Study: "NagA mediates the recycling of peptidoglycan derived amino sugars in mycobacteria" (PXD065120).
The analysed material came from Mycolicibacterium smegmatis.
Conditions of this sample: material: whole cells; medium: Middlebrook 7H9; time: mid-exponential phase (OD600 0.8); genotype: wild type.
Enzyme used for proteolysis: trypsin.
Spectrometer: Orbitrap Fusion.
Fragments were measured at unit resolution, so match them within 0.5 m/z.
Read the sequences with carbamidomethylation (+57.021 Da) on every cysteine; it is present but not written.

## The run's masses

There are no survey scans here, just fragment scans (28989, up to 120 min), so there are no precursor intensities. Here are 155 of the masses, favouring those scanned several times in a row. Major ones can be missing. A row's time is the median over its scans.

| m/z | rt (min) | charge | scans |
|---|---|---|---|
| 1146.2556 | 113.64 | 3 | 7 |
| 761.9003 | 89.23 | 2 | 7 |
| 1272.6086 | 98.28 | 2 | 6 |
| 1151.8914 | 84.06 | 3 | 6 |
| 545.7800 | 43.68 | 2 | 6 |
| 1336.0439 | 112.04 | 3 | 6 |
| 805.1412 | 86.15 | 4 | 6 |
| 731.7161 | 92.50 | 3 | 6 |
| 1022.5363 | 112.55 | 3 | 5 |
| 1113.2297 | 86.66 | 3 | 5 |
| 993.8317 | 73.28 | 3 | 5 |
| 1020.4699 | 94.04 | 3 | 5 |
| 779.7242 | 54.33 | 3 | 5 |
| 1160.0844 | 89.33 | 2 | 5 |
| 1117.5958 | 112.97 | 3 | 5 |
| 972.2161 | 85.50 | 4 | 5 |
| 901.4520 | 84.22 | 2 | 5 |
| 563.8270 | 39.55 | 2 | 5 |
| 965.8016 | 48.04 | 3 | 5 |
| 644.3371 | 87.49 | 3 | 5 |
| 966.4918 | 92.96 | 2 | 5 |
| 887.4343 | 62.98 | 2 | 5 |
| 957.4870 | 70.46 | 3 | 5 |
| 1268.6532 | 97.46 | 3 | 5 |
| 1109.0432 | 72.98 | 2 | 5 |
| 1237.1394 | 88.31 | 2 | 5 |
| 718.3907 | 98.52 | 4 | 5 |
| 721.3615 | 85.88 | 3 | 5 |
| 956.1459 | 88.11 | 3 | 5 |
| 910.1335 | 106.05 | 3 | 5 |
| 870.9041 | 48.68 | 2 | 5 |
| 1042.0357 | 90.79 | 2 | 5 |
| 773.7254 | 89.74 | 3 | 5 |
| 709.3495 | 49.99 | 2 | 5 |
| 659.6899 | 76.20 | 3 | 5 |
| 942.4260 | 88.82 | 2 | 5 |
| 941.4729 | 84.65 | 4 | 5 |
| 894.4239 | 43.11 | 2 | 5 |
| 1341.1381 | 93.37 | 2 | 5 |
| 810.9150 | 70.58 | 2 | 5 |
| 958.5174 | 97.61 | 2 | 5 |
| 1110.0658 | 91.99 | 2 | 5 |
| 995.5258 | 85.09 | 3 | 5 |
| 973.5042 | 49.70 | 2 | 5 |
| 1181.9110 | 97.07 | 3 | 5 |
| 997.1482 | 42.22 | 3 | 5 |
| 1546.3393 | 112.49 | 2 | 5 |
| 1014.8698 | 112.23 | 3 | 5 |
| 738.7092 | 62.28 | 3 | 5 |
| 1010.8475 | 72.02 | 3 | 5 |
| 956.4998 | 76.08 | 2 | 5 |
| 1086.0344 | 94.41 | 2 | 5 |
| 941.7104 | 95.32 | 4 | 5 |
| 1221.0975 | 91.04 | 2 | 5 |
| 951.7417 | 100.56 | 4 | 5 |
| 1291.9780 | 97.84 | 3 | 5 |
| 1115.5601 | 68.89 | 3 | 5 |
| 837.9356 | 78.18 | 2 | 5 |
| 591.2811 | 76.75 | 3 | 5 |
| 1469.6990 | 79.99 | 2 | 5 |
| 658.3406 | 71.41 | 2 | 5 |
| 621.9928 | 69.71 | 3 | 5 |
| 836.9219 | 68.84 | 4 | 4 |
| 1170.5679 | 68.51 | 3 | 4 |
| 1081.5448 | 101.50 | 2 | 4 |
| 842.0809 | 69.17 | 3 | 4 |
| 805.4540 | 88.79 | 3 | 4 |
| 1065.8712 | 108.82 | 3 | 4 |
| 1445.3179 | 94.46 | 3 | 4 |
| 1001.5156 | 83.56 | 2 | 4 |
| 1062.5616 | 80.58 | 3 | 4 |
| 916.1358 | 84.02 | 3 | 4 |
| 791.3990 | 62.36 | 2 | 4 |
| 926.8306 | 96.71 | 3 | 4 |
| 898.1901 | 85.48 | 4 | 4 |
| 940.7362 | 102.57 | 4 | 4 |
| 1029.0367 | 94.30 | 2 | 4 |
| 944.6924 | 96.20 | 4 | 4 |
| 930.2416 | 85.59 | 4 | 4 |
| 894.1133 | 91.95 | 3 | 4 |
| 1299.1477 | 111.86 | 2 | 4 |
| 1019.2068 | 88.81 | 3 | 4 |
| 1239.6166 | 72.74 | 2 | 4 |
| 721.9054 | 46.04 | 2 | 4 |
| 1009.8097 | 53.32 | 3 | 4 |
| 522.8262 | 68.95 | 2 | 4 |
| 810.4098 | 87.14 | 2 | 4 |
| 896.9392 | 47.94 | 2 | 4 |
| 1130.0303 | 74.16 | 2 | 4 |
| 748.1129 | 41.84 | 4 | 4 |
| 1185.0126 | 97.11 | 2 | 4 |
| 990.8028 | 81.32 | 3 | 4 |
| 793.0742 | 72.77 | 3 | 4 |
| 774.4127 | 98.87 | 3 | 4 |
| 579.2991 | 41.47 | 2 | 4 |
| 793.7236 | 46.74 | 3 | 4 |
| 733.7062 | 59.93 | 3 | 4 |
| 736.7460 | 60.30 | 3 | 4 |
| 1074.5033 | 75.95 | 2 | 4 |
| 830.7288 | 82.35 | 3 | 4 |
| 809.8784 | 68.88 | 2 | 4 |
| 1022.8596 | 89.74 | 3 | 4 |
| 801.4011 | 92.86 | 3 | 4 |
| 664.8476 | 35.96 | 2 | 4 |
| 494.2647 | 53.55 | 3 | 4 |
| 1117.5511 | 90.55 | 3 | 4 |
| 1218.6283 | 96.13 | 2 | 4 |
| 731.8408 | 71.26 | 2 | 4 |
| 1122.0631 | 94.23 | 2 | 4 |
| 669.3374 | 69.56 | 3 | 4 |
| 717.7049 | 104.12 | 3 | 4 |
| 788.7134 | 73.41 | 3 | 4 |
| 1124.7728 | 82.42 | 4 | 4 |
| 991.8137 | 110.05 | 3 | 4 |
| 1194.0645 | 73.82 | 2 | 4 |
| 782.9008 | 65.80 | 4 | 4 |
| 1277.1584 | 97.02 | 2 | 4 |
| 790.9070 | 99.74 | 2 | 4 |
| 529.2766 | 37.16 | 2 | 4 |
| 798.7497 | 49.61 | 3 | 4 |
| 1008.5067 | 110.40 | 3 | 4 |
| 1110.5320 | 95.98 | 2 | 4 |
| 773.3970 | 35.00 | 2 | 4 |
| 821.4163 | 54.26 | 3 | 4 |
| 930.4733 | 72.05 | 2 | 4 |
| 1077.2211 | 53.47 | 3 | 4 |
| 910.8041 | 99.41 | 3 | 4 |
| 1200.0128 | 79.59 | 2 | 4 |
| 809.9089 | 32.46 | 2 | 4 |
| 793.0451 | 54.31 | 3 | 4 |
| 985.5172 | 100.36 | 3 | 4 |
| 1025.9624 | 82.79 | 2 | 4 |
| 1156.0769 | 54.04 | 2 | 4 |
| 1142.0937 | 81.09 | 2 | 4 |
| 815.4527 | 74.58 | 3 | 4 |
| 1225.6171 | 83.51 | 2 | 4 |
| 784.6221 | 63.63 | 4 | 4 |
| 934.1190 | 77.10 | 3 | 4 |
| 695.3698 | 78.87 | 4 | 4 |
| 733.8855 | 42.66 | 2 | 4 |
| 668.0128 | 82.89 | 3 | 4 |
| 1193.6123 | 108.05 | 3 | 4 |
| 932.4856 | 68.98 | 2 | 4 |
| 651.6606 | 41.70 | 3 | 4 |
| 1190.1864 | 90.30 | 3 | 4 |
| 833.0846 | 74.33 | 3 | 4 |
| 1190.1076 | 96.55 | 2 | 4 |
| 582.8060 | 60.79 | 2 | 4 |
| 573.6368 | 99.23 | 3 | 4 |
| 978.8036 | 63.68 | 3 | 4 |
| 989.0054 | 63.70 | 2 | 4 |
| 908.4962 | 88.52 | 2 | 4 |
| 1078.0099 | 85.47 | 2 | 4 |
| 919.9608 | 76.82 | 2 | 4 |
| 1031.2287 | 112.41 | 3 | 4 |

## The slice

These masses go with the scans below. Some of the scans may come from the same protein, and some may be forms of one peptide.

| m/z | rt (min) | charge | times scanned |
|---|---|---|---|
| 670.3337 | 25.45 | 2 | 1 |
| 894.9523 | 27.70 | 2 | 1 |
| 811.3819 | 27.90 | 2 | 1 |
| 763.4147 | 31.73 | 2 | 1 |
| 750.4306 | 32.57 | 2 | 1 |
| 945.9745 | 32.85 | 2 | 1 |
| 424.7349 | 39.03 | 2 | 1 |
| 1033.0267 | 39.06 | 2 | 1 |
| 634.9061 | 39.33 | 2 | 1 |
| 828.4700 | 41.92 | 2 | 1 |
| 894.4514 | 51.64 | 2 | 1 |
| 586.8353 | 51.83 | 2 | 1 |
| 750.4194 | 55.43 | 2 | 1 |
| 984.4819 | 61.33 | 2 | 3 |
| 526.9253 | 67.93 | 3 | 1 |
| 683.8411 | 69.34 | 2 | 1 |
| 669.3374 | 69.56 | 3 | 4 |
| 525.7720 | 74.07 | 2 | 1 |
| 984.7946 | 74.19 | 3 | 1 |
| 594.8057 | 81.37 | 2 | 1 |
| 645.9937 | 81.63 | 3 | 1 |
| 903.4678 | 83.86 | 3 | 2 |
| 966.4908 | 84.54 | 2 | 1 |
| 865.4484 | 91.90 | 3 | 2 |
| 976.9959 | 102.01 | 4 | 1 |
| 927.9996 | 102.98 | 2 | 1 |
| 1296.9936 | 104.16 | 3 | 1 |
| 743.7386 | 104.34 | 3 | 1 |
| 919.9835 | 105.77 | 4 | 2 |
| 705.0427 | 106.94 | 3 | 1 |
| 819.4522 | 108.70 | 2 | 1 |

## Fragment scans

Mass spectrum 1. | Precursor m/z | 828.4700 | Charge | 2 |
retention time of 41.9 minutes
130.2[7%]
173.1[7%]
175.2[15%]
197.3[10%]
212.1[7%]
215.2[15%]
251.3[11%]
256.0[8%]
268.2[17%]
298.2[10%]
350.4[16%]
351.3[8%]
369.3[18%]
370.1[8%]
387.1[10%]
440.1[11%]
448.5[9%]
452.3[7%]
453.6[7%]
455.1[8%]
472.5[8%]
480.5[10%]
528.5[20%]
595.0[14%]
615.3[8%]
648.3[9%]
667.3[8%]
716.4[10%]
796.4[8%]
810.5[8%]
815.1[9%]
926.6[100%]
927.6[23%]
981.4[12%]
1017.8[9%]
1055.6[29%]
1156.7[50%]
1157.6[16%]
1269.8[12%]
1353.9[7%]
Marked peaks: 175.2: y1; 615.3: y6; 716.4: y7; 926.6: y9; 1055.6: y10; 1156.7: y11; 1269.8: y12; 215.2: b2; 197.3: b2-H2O; 268.2: b3-H2O; 369.3: b4-H2O; 472.5: a5; 528.5: y5 or y10^2; 927.6: y9 iso1; 1157.6: y11 iso1
Candidates, best first:
1) LTATLTEPLTSPAGKR: 0.99

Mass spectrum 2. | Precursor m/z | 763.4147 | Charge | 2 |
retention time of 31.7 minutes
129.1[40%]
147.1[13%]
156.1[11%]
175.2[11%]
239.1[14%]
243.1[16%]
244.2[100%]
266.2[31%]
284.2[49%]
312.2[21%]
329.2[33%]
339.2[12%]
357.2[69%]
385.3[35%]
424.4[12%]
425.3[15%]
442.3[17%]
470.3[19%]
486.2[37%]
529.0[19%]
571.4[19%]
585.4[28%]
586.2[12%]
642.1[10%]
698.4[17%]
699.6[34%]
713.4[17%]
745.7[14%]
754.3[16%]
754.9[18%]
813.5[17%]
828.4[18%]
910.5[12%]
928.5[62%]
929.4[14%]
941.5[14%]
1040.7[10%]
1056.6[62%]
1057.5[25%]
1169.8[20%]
Marked peaks: 147.1: y1; 284.2: y2; 385.3: y3; 486.2: y4; 585.4: y5; 698.4: y6; 813.5: y7; 928.5: y8; 1056.6: y9; 529.0: y9^2; 1169.8: y10; 642.1: y11^2; 244.2: b3; 357.2: b4; 470.3: b5; 713.4: b7; 828.4: b8; 941.5: b9; 1040.7: b10; 571.4: b11^2; 129.1: y1-H2O; 266.2: y2-H2O; 910.5: y8-H2O; 339.2: b4-H2O; 329.2: a4; 442.3: a5; 754.3: parent-H2O^2; 586.2: y5 iso1; 929.4: y8 iso1; 1057.5: y9 iso1
Candidates, best first:
1) GGELLKDDIVTTHK: 0.99

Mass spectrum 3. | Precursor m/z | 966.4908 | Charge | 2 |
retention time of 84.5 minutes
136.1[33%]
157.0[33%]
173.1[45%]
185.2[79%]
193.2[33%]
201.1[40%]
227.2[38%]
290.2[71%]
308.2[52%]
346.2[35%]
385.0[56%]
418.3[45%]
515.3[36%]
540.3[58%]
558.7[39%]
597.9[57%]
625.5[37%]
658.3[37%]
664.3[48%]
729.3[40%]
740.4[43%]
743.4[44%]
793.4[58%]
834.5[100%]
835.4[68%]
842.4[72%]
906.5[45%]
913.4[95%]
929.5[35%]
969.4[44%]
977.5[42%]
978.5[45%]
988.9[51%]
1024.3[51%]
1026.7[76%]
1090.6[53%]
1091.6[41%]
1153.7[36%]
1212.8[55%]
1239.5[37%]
Marked peaks: 664.3: y5; 793.4: y6; 906.5: y7; 977.5: y8; 1090.6: y9; 185.2: b2; 743.4: b7; 842.4: b8; 1026.7: b10; 157.0: a2 or y1-H2O; 1091.6: y9 iso1
Candidates, best first:
1) LAEAENDVLALELTQM[+15.9949]R: 0.99

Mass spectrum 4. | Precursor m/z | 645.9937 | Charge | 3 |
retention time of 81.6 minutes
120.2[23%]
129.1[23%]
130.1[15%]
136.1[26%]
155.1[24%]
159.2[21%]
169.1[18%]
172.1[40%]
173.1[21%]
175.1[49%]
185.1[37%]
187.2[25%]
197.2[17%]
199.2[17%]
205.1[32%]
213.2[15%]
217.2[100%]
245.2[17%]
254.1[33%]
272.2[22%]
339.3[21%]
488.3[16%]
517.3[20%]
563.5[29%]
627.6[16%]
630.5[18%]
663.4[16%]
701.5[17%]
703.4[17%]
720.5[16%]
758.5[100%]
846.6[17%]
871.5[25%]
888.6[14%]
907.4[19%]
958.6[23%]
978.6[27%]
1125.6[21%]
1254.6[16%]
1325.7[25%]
Marked peaks: 175.1: y1; 907.4: y7; 978.6: y8; 1125.6: y9; 563.5: y9^2; 1254.6: y10; 627.6: y10^2; 1325.7: y11; 663.4: y11^2; 846.6: y15^2; 245.2: b2; 958.6: b9; 217.2: a2; 120.2: imm(F)
Candidates, best first:
1) MIGPVIAEFASQEMKER: 0.99

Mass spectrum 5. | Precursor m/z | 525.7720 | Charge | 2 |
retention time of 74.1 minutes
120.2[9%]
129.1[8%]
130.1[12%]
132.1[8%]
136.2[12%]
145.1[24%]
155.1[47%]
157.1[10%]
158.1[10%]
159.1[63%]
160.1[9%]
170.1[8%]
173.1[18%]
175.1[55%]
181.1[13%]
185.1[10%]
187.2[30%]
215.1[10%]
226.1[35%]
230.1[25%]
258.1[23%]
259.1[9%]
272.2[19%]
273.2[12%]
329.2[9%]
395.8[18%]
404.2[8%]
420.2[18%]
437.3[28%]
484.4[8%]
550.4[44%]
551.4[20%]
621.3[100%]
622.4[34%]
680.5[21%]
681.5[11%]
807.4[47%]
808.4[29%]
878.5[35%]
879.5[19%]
Marked peaks: 175.1: y1; 437.3: y3; 550.4: y4; 621.3: y5; 807.4: y6; 404.2: y6^2; 878.5: y7; 173.1: b2; 157.1: y1-H2O; 158.1: y1-NH3; 272.2: y2-H2O; 420.2: y3-NH3; 155.1: b2-H2O; 226.1: b3-H2O; 145.1: a2; 120.2: imm(F); 159.1: imm(W); 551.4: y4 iso1; 622.4: y5 iso1; 808.4: y6 iso1; 879.5: y7 iso1
Candidates, best first:
1) ATAWAIFDR: 0.99

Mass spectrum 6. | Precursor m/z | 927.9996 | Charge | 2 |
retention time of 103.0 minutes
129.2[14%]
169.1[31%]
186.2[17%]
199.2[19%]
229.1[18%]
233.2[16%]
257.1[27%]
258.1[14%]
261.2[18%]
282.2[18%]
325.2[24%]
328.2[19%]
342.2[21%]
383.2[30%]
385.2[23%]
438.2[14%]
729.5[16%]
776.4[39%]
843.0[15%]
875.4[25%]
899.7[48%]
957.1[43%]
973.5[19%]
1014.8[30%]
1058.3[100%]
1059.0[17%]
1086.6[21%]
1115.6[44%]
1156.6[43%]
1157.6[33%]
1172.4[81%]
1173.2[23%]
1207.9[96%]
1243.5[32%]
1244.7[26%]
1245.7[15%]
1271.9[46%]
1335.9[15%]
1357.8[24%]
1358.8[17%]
Marked peaks: 729.5: y7; 973.5: y9; 1086.6: y10; 1244.7: y12; 1357.8: y13; 342.2: b3; 229.1: y2-NH3; 325.2: b3-NH3; 199.2: a2; 1245.7: y12 iso1; 1358.8: y13 iso1
Candidates, best first:
1) LIDGVLSAIEDAQLNGAR: 0.90

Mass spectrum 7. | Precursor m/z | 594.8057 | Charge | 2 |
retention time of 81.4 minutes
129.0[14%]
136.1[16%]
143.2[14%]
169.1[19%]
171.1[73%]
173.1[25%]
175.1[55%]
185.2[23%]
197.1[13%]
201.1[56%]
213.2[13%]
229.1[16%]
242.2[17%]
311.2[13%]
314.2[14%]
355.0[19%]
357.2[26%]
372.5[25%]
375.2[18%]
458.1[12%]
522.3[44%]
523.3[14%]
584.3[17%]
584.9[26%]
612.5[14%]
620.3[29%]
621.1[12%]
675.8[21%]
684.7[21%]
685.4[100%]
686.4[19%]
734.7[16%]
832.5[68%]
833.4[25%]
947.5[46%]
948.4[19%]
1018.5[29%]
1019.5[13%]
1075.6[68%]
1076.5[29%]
Marked peaks: 175.1: y1; 375.2: y3; 522.3: y4; 685.4: y5; 832.5: y6; 947.5: y7; 1018.5: y8; 1075.6: y9; 171.1: b2; 242.2: b3; 357.2: b4; 143.2: a2; 136.1: imm(Y); 523.3: y4 iso1; 686.4: y5 iso1; 833.4: y6 iso1; 948.4: y7 iso1; 1019.5: y8 iso1; 1076.5: y9 iso1
Candidates, best first:
1) LGADFYFTVR: 0.99

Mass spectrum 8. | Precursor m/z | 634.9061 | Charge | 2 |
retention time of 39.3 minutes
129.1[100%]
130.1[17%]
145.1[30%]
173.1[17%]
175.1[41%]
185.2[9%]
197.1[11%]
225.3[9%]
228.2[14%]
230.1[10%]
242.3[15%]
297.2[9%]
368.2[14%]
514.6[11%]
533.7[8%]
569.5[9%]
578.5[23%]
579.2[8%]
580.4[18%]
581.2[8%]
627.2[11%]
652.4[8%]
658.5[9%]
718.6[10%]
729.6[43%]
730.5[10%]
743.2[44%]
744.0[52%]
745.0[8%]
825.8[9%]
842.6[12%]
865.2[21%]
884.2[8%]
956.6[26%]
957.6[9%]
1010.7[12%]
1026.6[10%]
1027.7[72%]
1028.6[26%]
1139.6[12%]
Marked peaks: 175.1: y1; 658.5: y5; 729.6: y6; 842.6: y7; 956.6: y8; 1027.7: y9; 514.6: y9^2; 578.5: y10^2; 242.3: b2; 1010.7: y9-NH3; 569.5: y10-H2O^2; 225.3: b2-NH3; 730.5: y6 iso1; 957.6: y8 iso1; 1028.6: y9 iso1
Candidates, best first:
1) LKANIAEILKR: 0.99

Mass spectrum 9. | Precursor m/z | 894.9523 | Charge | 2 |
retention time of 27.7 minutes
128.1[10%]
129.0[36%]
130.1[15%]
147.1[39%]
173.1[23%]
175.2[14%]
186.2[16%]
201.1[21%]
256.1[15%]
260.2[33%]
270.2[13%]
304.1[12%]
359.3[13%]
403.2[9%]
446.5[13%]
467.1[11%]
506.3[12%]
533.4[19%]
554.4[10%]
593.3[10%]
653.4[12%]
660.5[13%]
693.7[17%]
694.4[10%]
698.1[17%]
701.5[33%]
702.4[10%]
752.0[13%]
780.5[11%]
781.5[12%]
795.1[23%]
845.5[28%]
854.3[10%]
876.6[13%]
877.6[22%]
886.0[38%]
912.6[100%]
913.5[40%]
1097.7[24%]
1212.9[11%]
Marked peaks: 147.1: y1; 359.3: y3; 446.5: y4; 533.4: y5; 701.5: y7; 912.6: y9; 1097.7: y11; 795.1: y16^2; 845.5: y17^2; 201.1: b2; 403.2: b4; 593.3: b12^2; 129.0: y1-H2O; 270.2: b3-H2O; 173.1: a2; 260.2: y2 or a3; 886.0: parent-H2O^2; 702.4: y7 iso1; 913.5: y9 iso1
Candidates, best first:
1) VTSDSSDGKPNPASSVLK: 0.99

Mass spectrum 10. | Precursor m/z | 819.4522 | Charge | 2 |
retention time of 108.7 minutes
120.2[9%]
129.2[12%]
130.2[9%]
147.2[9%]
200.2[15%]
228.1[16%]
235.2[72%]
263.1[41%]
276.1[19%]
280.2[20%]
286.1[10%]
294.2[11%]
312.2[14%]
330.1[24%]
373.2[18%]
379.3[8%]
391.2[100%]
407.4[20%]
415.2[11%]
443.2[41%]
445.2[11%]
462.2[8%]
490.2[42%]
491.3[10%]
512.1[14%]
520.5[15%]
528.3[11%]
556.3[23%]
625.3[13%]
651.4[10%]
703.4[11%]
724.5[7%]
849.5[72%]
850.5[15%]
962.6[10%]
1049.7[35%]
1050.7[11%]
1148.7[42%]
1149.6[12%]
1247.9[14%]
Marked peaks: 147.2: y1; 294.2: y2; 407.4: y3; 520.5: y4; 651.4: y5; 849.5: y7; 962.6: y8; 1049.7: y9; 1148.7: y10; 1247.9: y11; 263.1: b2; 391.2: b3; 490.2: b4; 129.2: y1-H2O; 373.2: b3-H2O; 235.2: a2; 462.2: a4; 120.2: imm(F); 491.3: b4 iso1; 850.5: y7 iso1; 1050.7: y9 iso1; 1149.6: y10 iso1
Candidates, best first:
1) DFQVVSIPTMILFK: 0.99

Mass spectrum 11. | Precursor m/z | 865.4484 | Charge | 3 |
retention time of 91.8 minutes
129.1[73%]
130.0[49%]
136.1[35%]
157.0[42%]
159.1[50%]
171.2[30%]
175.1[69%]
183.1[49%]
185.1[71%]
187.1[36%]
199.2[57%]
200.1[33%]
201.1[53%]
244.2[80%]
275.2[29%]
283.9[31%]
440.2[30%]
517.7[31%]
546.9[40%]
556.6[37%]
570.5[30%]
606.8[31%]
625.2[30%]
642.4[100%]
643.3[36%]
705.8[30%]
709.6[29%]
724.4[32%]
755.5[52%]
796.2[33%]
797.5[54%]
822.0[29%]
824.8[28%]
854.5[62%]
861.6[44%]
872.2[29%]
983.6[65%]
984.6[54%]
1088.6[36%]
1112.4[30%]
Marked peaks: 175.1: y1; 642.4: y6; 755.5: y7; 854.5: y8; 983.6: y9; 201.1: b2; 822.0: y24-H2O^3; 183.1: b2-H2O; 705.8: b14-H2O^2 or b14-NH3^2; 797.5: b8 or b16-H2O^2; 1112.4: y21^2 or b11; 643.3: y6 iso1
Candidates, best first:
1) LSLGHTSTEADVDTALEVLPAAVER: 0.90

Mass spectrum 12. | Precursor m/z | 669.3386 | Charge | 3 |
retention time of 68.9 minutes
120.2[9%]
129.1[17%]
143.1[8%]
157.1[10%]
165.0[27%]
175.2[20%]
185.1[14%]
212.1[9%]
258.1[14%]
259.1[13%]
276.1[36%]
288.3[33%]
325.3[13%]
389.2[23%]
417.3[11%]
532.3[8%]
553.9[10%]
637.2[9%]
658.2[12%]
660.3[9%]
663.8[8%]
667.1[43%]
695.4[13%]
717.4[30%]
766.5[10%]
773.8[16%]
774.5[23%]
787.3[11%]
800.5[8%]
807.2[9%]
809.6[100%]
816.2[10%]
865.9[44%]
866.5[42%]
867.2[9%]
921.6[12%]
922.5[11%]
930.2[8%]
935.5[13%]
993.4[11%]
Marked peaks: 175.2: y1; 288.3: y2; 417.3: y3; 532.3: y4; 553.9: y9^2; 667.1: y11^2; 717.4: y12^2; 773.8: y13^2; 809.6: y14^2; 865.9: y15^2; 930.2: y16^2; 276.1: b2; 389.2: b3; 157.1: y1-H2O; 800.5: y14-H2O^2; 258.1: b2-H2O
Candidates, best first:
1) M[+15.9949]QLALTPEEAAFRDELR: 0.99

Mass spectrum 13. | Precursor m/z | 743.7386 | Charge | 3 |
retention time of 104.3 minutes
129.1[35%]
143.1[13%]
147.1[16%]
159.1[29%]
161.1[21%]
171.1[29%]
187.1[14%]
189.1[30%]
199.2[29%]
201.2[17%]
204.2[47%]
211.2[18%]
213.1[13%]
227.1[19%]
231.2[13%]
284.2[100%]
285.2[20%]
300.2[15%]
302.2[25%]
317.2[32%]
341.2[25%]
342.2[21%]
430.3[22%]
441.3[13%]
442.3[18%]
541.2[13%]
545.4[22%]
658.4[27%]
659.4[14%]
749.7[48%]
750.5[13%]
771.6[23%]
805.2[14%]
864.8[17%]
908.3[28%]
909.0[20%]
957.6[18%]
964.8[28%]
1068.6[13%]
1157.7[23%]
Marked peaks: 147.1: y1; 204.2: y2; 317.2: y3; 430.3: y4; 545.4: y5; 658.4: y6; 771.6: y7; 957.6: y8; 1157.7: y10; 749.7: y13^2; 864.8: y15^2; 908.3: y16^2; 964.8: y17^2; 189.1: b2; 302.2: b3; 129.1: y1-H2O; 187.1: y2-NH3; 300.2: y3-NH3; 1068.6: y9-H2O; 805.2: y14-H2O^2; 171.1: b2-H2O; 284.2: b3-H2O; 161.1: a2; 159.1: imm(W); 659.4: y6 iso1
Candidates, best first:
1) STILSTEPDKAEWLIDLLGK: 0.99

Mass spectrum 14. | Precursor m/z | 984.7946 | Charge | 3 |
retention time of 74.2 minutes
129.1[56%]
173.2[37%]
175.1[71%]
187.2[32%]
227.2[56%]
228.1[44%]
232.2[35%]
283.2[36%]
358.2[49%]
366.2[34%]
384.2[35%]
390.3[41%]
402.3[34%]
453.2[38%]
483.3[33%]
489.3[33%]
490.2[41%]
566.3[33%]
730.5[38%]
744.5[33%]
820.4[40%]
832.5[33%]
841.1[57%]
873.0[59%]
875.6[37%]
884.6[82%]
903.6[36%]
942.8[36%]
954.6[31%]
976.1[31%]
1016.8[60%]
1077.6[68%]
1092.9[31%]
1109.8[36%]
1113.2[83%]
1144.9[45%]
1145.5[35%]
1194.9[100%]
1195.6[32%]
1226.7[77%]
Marked peaks: 175.1: y1; 232.2: y2; 832.5: y7; 873.0: y15^2; 1016.8: y18^2; 1109.8: y19^2; 1226.7: y21^2; 129.1: b2; 402.3: b5
Candidates, best first:
1) AGATTVYAWGDDVRPDGQLM[+15.9949]ANTWQGR: 0.90

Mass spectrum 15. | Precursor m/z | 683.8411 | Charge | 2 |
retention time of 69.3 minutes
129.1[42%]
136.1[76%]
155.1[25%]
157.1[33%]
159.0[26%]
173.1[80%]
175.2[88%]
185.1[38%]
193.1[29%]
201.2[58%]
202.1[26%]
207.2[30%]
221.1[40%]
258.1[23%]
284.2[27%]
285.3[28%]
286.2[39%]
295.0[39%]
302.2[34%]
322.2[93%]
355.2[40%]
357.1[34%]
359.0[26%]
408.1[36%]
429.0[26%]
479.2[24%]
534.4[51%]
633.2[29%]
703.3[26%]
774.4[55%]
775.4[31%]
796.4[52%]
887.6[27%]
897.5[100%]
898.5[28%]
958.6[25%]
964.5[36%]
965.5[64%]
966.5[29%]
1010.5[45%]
Marked peaks: 175.2: y1; 322.2: y2; 534.4: y4; 633.2: y5; 796.4: y6; 897.5: y7; 1010.5: y8; 286.2: b3; 357.1: b4; 157.1: y1-H2O; 155.1: b2-NH3; 258.1: a3; 136.1: imm(Y); 898.5: y7 iso1
Candidates, best first:
1) NGNALTYVPDFR: 0.99

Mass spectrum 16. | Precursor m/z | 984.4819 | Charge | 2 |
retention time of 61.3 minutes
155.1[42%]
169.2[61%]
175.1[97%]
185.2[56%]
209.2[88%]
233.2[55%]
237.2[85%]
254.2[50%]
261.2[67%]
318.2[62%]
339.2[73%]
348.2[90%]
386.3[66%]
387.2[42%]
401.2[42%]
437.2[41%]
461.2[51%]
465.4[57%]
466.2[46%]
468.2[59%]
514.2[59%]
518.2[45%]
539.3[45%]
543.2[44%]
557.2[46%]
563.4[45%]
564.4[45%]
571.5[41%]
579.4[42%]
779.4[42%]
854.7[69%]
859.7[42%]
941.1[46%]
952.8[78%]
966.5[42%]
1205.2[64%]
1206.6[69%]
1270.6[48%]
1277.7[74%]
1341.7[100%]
Marked peaks: 175.1: y1; 579.4: y4; 571.5: y9^2; 1270.6: y10; 1341.7: y11; 854.7: y15^2; 261.2: b2; 318.2: b3; 514.2: b5; 233.2: a2
Candidates, best first:
1) M[+15.9949]IGPVIAEFASQEM[+15.9949]KER: 0.99

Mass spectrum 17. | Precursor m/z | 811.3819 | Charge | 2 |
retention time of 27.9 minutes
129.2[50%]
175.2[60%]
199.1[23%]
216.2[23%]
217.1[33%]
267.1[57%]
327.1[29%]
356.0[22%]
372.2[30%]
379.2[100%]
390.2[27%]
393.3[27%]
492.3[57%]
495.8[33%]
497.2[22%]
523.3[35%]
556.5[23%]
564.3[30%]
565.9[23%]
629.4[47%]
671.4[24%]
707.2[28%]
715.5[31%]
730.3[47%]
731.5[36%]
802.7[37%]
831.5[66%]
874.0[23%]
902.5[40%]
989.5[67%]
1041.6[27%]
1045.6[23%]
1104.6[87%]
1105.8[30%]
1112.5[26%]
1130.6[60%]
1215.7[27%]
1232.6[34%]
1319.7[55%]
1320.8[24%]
Marked peaks: 175.2: y1; 379.2: y3; 492.3: y4; 629.4: y5; 730.3: y6; 831.5: y7; 902.5: y8; 989.5: y9; 1104.6: y10; 1232.6: y11; 1319.7: y12; 390.2: b4; 1130.6: b11; 565.9: b11^2; 372.2: b4-H2O; 1112.5: b11-H2O; 1215.7: y11-NH3 or a12; 802.7: parent-H2O^2; 1320.8: y12 iso1
Candidates, best first:
1) SSQSQDSATTHIGFR: 0.99

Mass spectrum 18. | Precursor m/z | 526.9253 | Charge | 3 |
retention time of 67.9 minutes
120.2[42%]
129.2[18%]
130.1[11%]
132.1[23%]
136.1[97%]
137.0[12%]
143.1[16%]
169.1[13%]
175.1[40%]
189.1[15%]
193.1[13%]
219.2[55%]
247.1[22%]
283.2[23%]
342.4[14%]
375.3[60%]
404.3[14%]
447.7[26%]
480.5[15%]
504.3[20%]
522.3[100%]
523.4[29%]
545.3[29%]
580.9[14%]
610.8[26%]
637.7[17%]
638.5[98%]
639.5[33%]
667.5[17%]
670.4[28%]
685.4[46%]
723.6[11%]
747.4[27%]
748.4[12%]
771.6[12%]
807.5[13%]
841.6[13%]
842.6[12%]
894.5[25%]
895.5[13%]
Relative to scan 7, this peptide measures about 390.16 Da heavier. The peaks in common include that scan's y1, y3, y4 and y5. Shifted by that mass: scan 7's b4 to 747.4 (b7 here).
Marked peaks: 175.1: y1; 375.3: y3; 522.3: y4; 685.4: y5; 504.3: b4; 747.4: b7; 894.5: b8; 447.7: b8^2; 667.5: y5-H2O; 120.2: imm(F); 136.1: imm(Y); 523.4: y4 iso1; 748.4: b7 iso1; 895.5: b8 iso1
Candidates, best first:
1) M[+15.9949]DKLGADFYFTVR: 0.99

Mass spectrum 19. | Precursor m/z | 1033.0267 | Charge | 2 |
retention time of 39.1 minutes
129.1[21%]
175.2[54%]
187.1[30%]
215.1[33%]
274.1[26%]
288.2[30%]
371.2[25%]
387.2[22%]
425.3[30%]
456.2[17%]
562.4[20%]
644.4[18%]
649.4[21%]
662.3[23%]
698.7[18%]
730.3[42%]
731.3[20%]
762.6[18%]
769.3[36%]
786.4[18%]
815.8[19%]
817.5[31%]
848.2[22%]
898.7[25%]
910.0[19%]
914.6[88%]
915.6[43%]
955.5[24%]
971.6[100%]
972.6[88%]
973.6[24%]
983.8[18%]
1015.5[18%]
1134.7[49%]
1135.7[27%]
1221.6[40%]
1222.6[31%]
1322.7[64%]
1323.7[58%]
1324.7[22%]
Marked peaks: 175.2: y1; 288.2: y2; 425.3: y3; 562.4: y4; 649.4: y5; 817.5: y7; 914.6: y8; 971.6: y9; 1134.7: y10; 1221.6: y11; 1322.7: y12; 662.3: y12^2; 848.2: y16^2; 898.7: y17^2; 371.2: b4; 644.4: b7; 129.1: a2; 915.6: y8 iso1; 1135.7: y10 iso1; 1222.6: y11 iso1; 1323.7: y12 iso1
Candidates, best first:
1) GVLTGDTVTSYGPPASHHLR: 0.99

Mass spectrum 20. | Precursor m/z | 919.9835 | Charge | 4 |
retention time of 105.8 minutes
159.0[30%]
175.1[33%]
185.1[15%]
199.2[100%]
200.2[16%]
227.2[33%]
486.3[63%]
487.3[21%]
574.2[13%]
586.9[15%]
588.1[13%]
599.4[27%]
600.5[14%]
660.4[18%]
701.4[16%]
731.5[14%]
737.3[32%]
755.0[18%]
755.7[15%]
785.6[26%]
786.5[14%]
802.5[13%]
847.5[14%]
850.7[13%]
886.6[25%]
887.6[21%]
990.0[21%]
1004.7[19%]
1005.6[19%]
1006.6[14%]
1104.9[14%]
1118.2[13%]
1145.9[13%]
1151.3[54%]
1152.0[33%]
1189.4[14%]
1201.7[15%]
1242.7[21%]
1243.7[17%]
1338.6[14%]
Marked peaks: 175.1: y1; 486.3: y4; 1242.7: y11; 755.0: y13^2; 990.0: y17^2; 660.4: y17^3; 1338.6: y24^2; 1151.3: y31^3; 227.2: b2; 586.9: b11^2; 701.4: b13^2; 850.7: b16^2; 847.5: b8-H2O; 199.2: a2; 599.4: y5 or b6; 159.0: imm(W); 487.3: y4 iso1; 1243.7: y11 iso1
Candidates, best first:
1) IITTAVEHHAVLDAVEWLVAHEGAEVTWLPVDR: 0.90

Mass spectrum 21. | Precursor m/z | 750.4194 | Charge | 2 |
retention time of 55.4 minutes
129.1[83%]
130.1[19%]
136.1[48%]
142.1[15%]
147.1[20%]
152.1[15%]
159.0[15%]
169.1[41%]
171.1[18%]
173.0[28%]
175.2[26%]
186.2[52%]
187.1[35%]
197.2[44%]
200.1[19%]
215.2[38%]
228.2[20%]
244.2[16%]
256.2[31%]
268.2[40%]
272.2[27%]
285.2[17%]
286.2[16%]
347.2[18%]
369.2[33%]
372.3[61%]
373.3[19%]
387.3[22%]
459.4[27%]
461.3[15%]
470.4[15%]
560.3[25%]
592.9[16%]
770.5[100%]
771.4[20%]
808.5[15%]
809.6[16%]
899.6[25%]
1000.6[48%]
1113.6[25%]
Relative to scan 1, the neutral mass is about 156.10 Da lighter. The peaks in common include scan 1's b2. Moved by the same mass: scan 1's y6 to 459.4 (y5 here), y7 to 560.3 (y6 here), y9 to 770.5 (y8 here), y10 to 899.6 (y9 here), y11 to 1000.6 (y10 here).
Marked peaks: 147.1: y1; 372.3: y4; 459.4: y5; 560.3: y6; 770.5: y8; 899.6: y9; 1000.6: y10; 1113.6: y11; 215.2: b2; 286.2: b3; 387.3: b4; 129.1: y1-H2O; 186.2: y2-H2O; 197.2: b2-H2O; 268.2: b3-H2O; 369.2: b4-H2O; 373.3: y4 iso1; 771.4: y8 iso1
Candidates, best first:
1) LTATLTEPLTSPAGK: 0.99

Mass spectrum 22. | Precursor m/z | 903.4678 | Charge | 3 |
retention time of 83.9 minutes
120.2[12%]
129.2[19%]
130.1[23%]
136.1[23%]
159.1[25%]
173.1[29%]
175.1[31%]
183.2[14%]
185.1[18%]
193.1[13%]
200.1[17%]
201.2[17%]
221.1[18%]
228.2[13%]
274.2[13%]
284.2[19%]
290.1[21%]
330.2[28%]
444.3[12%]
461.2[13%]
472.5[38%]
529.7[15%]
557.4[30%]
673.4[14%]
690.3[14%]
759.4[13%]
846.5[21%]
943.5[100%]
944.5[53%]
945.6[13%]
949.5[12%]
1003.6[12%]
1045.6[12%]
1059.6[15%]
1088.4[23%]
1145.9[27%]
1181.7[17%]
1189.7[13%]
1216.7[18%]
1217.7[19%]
Marked peaks: 175.1: y1; 274.2: y2; 444.3: y4; 557.4: y5; 759.4: y7; 846.5: y8; 943.5: y9; 472.5: y9^2; 1216.7: y12; 673.4: y19^3; 1059.6: y20^2; 1088.4: y21^2; 1145.9: y22^2; 201.2: b2; 949.5: b9; 183.2: b2-H2O; 330.2: b3-H2O; 173.1: a2; 120.2: imm(F); 944.5: y9 iso1
Candidates, best first:
1) VTFADGTTRPFTVVGTDPSSDIAVVR: 0.99

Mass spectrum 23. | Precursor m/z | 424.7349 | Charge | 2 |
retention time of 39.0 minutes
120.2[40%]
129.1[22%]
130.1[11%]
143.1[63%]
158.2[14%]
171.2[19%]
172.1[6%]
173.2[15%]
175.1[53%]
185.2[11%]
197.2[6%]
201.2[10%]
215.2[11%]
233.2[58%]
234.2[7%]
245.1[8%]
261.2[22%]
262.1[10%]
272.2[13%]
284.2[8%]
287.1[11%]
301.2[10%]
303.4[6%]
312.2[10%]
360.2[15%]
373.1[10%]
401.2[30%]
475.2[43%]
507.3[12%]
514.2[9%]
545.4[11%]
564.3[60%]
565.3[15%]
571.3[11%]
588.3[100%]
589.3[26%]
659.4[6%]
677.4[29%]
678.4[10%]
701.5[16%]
Marked peaks: 175.1: y1; 475.2: y4; 588.3: y5; 701.5: y6; 261.2: b2; 545.4: b5; 287.1: y2-NH3; 401.2: y3-NH3; 571.3: y5-NH3; 233.2: a2; 589.3: y5 iso1
Candidates, best first:
1) FLLGNER: 0.99

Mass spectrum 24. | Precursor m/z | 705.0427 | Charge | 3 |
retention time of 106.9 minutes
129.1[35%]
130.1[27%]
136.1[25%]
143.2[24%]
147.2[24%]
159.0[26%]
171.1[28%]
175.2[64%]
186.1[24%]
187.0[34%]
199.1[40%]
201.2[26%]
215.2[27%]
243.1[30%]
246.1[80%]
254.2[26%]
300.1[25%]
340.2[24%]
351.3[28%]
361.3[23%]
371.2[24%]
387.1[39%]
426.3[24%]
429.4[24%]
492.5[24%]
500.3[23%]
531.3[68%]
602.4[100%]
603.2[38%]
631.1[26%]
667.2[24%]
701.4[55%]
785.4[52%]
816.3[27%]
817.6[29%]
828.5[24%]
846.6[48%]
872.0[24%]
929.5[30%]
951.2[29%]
Marked peaks: 175.2: y1; 246.1: y2; 361.3: y3; 531.3: y5; 602.4: y6; 701.4: y7; 351.3: y7^2; 929.5: y9; 199.1: b2; 300.1: b3; 785.4: b8; 171.1: a2
Candidates, best first:
1) VVTDALADIASGADLVAGLDAR: 0.90

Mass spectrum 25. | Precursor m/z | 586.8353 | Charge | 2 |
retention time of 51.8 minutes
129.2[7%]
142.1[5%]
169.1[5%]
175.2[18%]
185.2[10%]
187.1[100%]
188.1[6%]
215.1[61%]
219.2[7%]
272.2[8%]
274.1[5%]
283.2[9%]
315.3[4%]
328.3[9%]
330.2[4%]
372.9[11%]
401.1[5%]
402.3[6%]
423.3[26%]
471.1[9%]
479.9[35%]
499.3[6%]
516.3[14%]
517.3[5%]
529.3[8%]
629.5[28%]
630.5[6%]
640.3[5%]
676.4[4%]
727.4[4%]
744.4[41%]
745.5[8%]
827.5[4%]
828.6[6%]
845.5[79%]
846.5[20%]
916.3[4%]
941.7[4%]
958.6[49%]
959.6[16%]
Marked peaks: 175.2: y1; 274.1: y2; 402.3: y3; 516.3: y4; 629.5: y5; 315.3: y5^2; 744.4: y6; 372.9: y6^2; 845.5: y7; 423.3: y7^2; 958.6: y8; 479.9: y8^2; 529.3: y9^2; 215.1: b2; 328.3: b3; 499.3: y4-NH3; 727.4: y6-NH3; 827.5: y7-H2O; 828.6: y7-NH3; 941.7: y8-NH3; 471.1: y8-H2O^2; 640.3: b6-NH3; 187.1: a2; 517.3: y4 iso1; 630.5: y5 iso1; 745.5: y6 iso1; 846.5: y7 iso1; 959.6: y8 iso1
Candidates, best first:
1) DVLTDLNKVR: 0.99

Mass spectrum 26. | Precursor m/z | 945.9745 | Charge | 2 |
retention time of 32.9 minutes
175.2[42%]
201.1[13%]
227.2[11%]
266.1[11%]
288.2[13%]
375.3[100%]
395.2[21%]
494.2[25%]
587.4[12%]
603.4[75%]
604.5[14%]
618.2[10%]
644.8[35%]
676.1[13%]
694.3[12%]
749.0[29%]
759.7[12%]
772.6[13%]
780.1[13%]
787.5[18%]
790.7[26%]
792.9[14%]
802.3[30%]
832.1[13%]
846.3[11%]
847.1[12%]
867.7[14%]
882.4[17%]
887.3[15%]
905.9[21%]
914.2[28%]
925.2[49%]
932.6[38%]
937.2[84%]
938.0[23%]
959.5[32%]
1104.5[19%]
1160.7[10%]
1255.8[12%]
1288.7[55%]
Marked peaks: 175.2: y1; 288.2: y2; 375.3: y3; 603.4: y5; 932.6: y8; 1104.5: y10; 749.0: y13^2; 266.1: b3; 395.2: b4; 494.2: b5; 787.5: b7; 959.5: b9; 587.4: b11^2; 1288.7: b12; 644.8: b12^2; 802.3: b15^2; 937.2: parent-H2O^2; 604.5: y5 iso1
Candidates, best first:
1) AGHEVHRGDLTDLDSLR: 0.99

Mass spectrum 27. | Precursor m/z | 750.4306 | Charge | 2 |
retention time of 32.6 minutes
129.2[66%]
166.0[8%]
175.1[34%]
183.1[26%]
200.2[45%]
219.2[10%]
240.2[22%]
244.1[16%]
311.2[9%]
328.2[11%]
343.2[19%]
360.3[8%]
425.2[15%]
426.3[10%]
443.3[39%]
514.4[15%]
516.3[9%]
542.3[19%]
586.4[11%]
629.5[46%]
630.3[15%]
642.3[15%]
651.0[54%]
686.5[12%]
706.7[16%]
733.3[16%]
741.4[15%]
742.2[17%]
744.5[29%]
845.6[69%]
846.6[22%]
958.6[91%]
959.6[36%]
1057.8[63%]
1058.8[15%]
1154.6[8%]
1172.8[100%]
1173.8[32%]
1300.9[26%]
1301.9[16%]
Relative to scan 25, this peptide measures about 327.19 Da heavier. Shared peaks include scan 25's y1, y4, y5, y6, y7 and y8. Shifted by that mass: that scan's b2 to 542.3 (b5 here).
Marked peaks: 175.1: y1; 516.3: y4; 629.5: y5; 744.5: y6; 845.6: y7; 958.6: y8; 1057.8: y9; 1172.8: y10; 1300.9: y11; 651.0: y11^2; 200.2: b2; 328.2: b3; 443.3: b4; 542.3: b5; 1154.6: y10-H2O; 183.1: b2-NH3; 311.2: b3-NH3; 425.2: b4-H2O; 514.4: a5; 741.4: parent-H2O^2; 846.6: y7 iso1; 959.6: y8 iso1; 1058.8: y9 iso1; 1173.8: y10 iso1; 1301.9: y11 iso1
Candidates, best first:
1) AQKDVLTDLNKVR: 0.99

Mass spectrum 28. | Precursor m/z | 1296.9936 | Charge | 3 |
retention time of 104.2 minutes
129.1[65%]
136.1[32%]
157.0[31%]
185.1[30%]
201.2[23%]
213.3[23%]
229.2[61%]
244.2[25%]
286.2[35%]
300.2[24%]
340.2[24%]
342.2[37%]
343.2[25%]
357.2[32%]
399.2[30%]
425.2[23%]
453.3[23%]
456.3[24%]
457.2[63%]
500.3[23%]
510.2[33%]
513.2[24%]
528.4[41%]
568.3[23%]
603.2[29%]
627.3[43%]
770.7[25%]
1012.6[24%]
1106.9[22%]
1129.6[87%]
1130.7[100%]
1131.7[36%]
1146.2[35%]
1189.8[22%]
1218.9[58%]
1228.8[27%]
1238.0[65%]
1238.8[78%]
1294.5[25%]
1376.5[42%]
Marked peaks: 603.2: y5; 1129.6: y10; 1238.0: y23^2; 1294.5: y24^2; 157.0: b2; 513.2: b5; 1012.6: b19^2; 244.2: y2-H2O; 129.1: a2; 456.3: y4-H2O or b9^2; 1228.8: y11 or y23-H2O^2; 136.1: imm(Y)
Candidates, best first:
1) GVQPMLDAVIDYLPSPLDVESVQGHVPGKEDEVISR: 0.60

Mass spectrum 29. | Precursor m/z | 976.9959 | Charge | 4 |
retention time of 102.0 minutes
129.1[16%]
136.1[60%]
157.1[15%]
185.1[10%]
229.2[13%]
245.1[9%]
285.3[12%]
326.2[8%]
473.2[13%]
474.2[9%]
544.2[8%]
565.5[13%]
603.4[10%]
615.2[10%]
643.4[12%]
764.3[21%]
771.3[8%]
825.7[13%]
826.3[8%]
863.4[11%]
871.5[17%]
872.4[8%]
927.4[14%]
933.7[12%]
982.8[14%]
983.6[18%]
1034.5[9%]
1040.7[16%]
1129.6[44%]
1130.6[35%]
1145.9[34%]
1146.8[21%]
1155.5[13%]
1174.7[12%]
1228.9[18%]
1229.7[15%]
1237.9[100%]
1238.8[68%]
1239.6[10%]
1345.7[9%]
Marked peaks: 603.4: y5; 1129.6: y10; 565.5: y10^2; 615.2: y11^2; 933.7: y17^2; 982.8: y18^2; 1145.9: y21^2; 764.3: y21^3; 1237.9: y23^2; 863.4: y24^3; 157.1: b2; 285.3: b3; 927.4: b9; 1155.5: b11; 245.1: y2-NH3; 129.1: a2; 825.7: y15^2 or y23^3; 1040.7: b10 or y19^2; 1228.9: y11 or y23-H2O^2; 136.1: imm(Y); 1130.6: y10 iso1
Candidates, best first:
1) GVQPM[+15.9949]LDAVIDYLPSPLDVESVQGHVPGKEDEVISR: 0.90

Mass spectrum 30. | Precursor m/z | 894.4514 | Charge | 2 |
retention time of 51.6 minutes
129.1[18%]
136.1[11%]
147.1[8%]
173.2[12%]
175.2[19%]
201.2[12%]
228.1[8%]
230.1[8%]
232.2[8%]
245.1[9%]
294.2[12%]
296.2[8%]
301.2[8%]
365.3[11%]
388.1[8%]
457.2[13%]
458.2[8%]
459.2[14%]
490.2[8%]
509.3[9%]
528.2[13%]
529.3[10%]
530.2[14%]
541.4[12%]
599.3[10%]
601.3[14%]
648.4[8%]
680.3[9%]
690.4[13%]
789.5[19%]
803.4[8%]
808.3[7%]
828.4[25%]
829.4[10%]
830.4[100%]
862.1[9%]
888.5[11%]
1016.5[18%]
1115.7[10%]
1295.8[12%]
Marked peaks: 175.2: y1; 232.2: y2; 490.2: y4; 690.4: y6; 789.5: y7; 888.5: y8; 1016.5: y9; 1115.7: y10; 680.3: y12^2; 201.2: b2; 509.3: b5-NH3; 173.2: a2
Candidates, best first:
1) SINNPM[+15.9949]VQVVTVEEGR: 0.99

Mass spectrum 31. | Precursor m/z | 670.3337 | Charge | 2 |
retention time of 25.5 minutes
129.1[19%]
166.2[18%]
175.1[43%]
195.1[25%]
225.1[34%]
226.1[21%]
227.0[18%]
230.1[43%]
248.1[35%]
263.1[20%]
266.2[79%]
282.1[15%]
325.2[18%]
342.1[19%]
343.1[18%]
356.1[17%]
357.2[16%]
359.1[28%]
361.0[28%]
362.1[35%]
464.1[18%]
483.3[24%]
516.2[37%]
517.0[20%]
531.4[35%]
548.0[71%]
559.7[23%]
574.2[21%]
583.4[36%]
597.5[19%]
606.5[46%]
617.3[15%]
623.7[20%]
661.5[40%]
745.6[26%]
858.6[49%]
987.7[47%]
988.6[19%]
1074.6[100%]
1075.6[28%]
Marked peaks: 175.1: y2; 531.4: y5; 745.6: y7; 858.6: y8; 987.7: y9; 1074.6: y10; 606.5: y11^2; 129.1: b2; 266.2: b3; 483.3: b9^2; 548.0: b10^2; 583.4: b11^2; 597.5: y11-H2O^2; 248.1: b3-H2O; 464.1: b5-H2O; 325.2: a4; 661.5: parent-H2O^2; 988.6: y9 iso1; 1075.6: y10 iso1
Candidates, best first:
1) AGHSELVDREAVG: 0.99

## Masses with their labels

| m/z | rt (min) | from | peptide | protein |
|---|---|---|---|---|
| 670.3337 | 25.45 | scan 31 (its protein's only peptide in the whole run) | AGHSELVDREAVG | Prokaryotic metallothionein (A0QTA0) (rests on one peptide) |
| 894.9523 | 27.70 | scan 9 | VTSDSSDGKPNPASSVLK | Acyl-CoA dehydrogenase (I7FN87) |
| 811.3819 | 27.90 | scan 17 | SSQSQDSATTHIGFR | Sulfatase-modifying factor 1 (I7FFM8) |
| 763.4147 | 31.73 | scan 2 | GGELLKDDIVTTHK | Acyl-CoA dehydrogenase (I7FN87) |
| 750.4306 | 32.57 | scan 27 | AQKDVLTDLNKVR | fusA |
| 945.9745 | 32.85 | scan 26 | AGHEVHRGDLTDLDSLR | NAD-dependent epimerase/dehydratase (A0QXY6) |
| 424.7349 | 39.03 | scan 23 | FLLGNER | Acyl-CoA dehydrogenase (I7FN87) |
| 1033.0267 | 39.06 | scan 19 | GVLTGDTVTSYGPPASHHLR | Molybdopterin molybdenumtransferase (A0QQS7) |
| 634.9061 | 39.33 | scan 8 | LKANIAEILKR | rpsH |
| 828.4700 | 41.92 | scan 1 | LTATLTEPLTSPAGKR | Molybdopterin molybdenumtransferase (A0QQS7) |
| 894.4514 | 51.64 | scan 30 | SINNPM[+15.9949]VQVVTVEEGR | SnoaL-like domain-containing protein (A0QTX6) |
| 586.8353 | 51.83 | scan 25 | DVLTDLNKVR | fusA |
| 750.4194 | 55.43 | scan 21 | LTATLTEPLTSPAGK | Molybdopterin molybdenumtransferase (A0QQS7) |
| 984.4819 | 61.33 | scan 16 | M[+15.9949]IGPVIAEFASQEM[+15.9949]KER | Acyl-CoA dehydrogenase (I7FN87) |
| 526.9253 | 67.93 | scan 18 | M[+15.9949]DKLGADFYFTVR | fusA |
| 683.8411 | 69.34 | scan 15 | NGNALTYVPDFR | Restriction endonuclease (A0QX90) |
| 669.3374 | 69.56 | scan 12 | M[+15.9949]QLALTPEEAAFRDELR | Acyl-CoA dehydrogenase (I7FN87) |
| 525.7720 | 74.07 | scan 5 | ATAWAIFDR | Restriction endonuclease (A0QX90) |
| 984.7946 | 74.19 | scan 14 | AGATTVYAWGDDVRPDGQLM[+15.9949]ANTWQGR | Sulfatase-modifying factor 1 (I7FFM8) |
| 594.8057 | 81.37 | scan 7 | LGADFYFTVR | fusA |
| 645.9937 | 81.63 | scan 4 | MIGPVIAEFASQEMKER | Acyl-CoA dehydrogenase (I7FN87) |
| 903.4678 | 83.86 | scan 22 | VTFADGTTRPFTVVGTDPSSDIAVVR | Peptidase S1 and S6, chymotrypsin/Hap (A0R3I6) |
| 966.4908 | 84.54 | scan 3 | LAEAENDVLALELTQM[+15.9949]R | Acyl-CoA dehydrogenase (I7FN87) |
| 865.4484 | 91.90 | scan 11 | LSLGHTSTEADVDTALEVLPAAVER | iscS |
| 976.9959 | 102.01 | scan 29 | GVQPM[+15.9949]LDAVIDYLPSPLDVESVQGHVPGKEDEVISR | fusA |
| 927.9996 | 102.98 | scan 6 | LIDGVLSAIEDAQLNGAR | iscS |
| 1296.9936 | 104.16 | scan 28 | GVQPMLDAVIDYLPSPLDVESVQGHVPGKEDEVISR (uncertain) | fusA, if the peptide is right |
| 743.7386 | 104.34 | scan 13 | STILSTEPDKAEWLIDLLGK | Restriction endonuclease (A0QX90) |
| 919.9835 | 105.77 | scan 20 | IITTAVEHHAVLDAVEWLVAHEGAEVTWLPVDR | iscS |
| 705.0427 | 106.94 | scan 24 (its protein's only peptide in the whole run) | VVTDALADIASGADLVAGLDAR | apt (rests on one peptide) |
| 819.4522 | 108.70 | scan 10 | DFQVVSIPTMILFK | trxA |

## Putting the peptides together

- Scans 1, 19 and 21: 3 peptides of Molybdopterin molybdenumtransferase (MSMEG_0862, A0QQS7). These scans cover residues 329-344 and 349-368 of its 398 residues.
- Scans 2, 3, 4, 9, 12, 16 and 23: 6 peptides of Acyl-CoA dehydrogenase (MSMEI_6339, I7FN87). These scans cover residues 1-17, 35-48, 96-112, 240-246 and 281-315 of its 385 residues.
- Scans 5, 13 and 15: 3 peptides of Restriction endonuclease (MSMEG_3214, A0QX90). These scans cover residues 9-17, 35-46 and 204-223 of its 330 residues.
- Scans 6, 11 and 20: 3 peptides of cysteine desulfurase (iscS, I7FZU0). These scans cover residues 102-134, 284-301 and 366-390 of its 404 residues.
- Scans 7, 18, 25, 27 and 29: 5 peptides of Elongation factor G (fusA, A4ZHU4). These scans cover residues 2-14, 140-152 and 271-306 of its 701 residues. Scan 28 may belong here too.
- Scans 14 and 17: 2 peptides of Sulfatase-modifying factor 1 (MSMEI_1192, I7FFM8). These scans cover residues 157-183 and 273-287 of its 291 residues.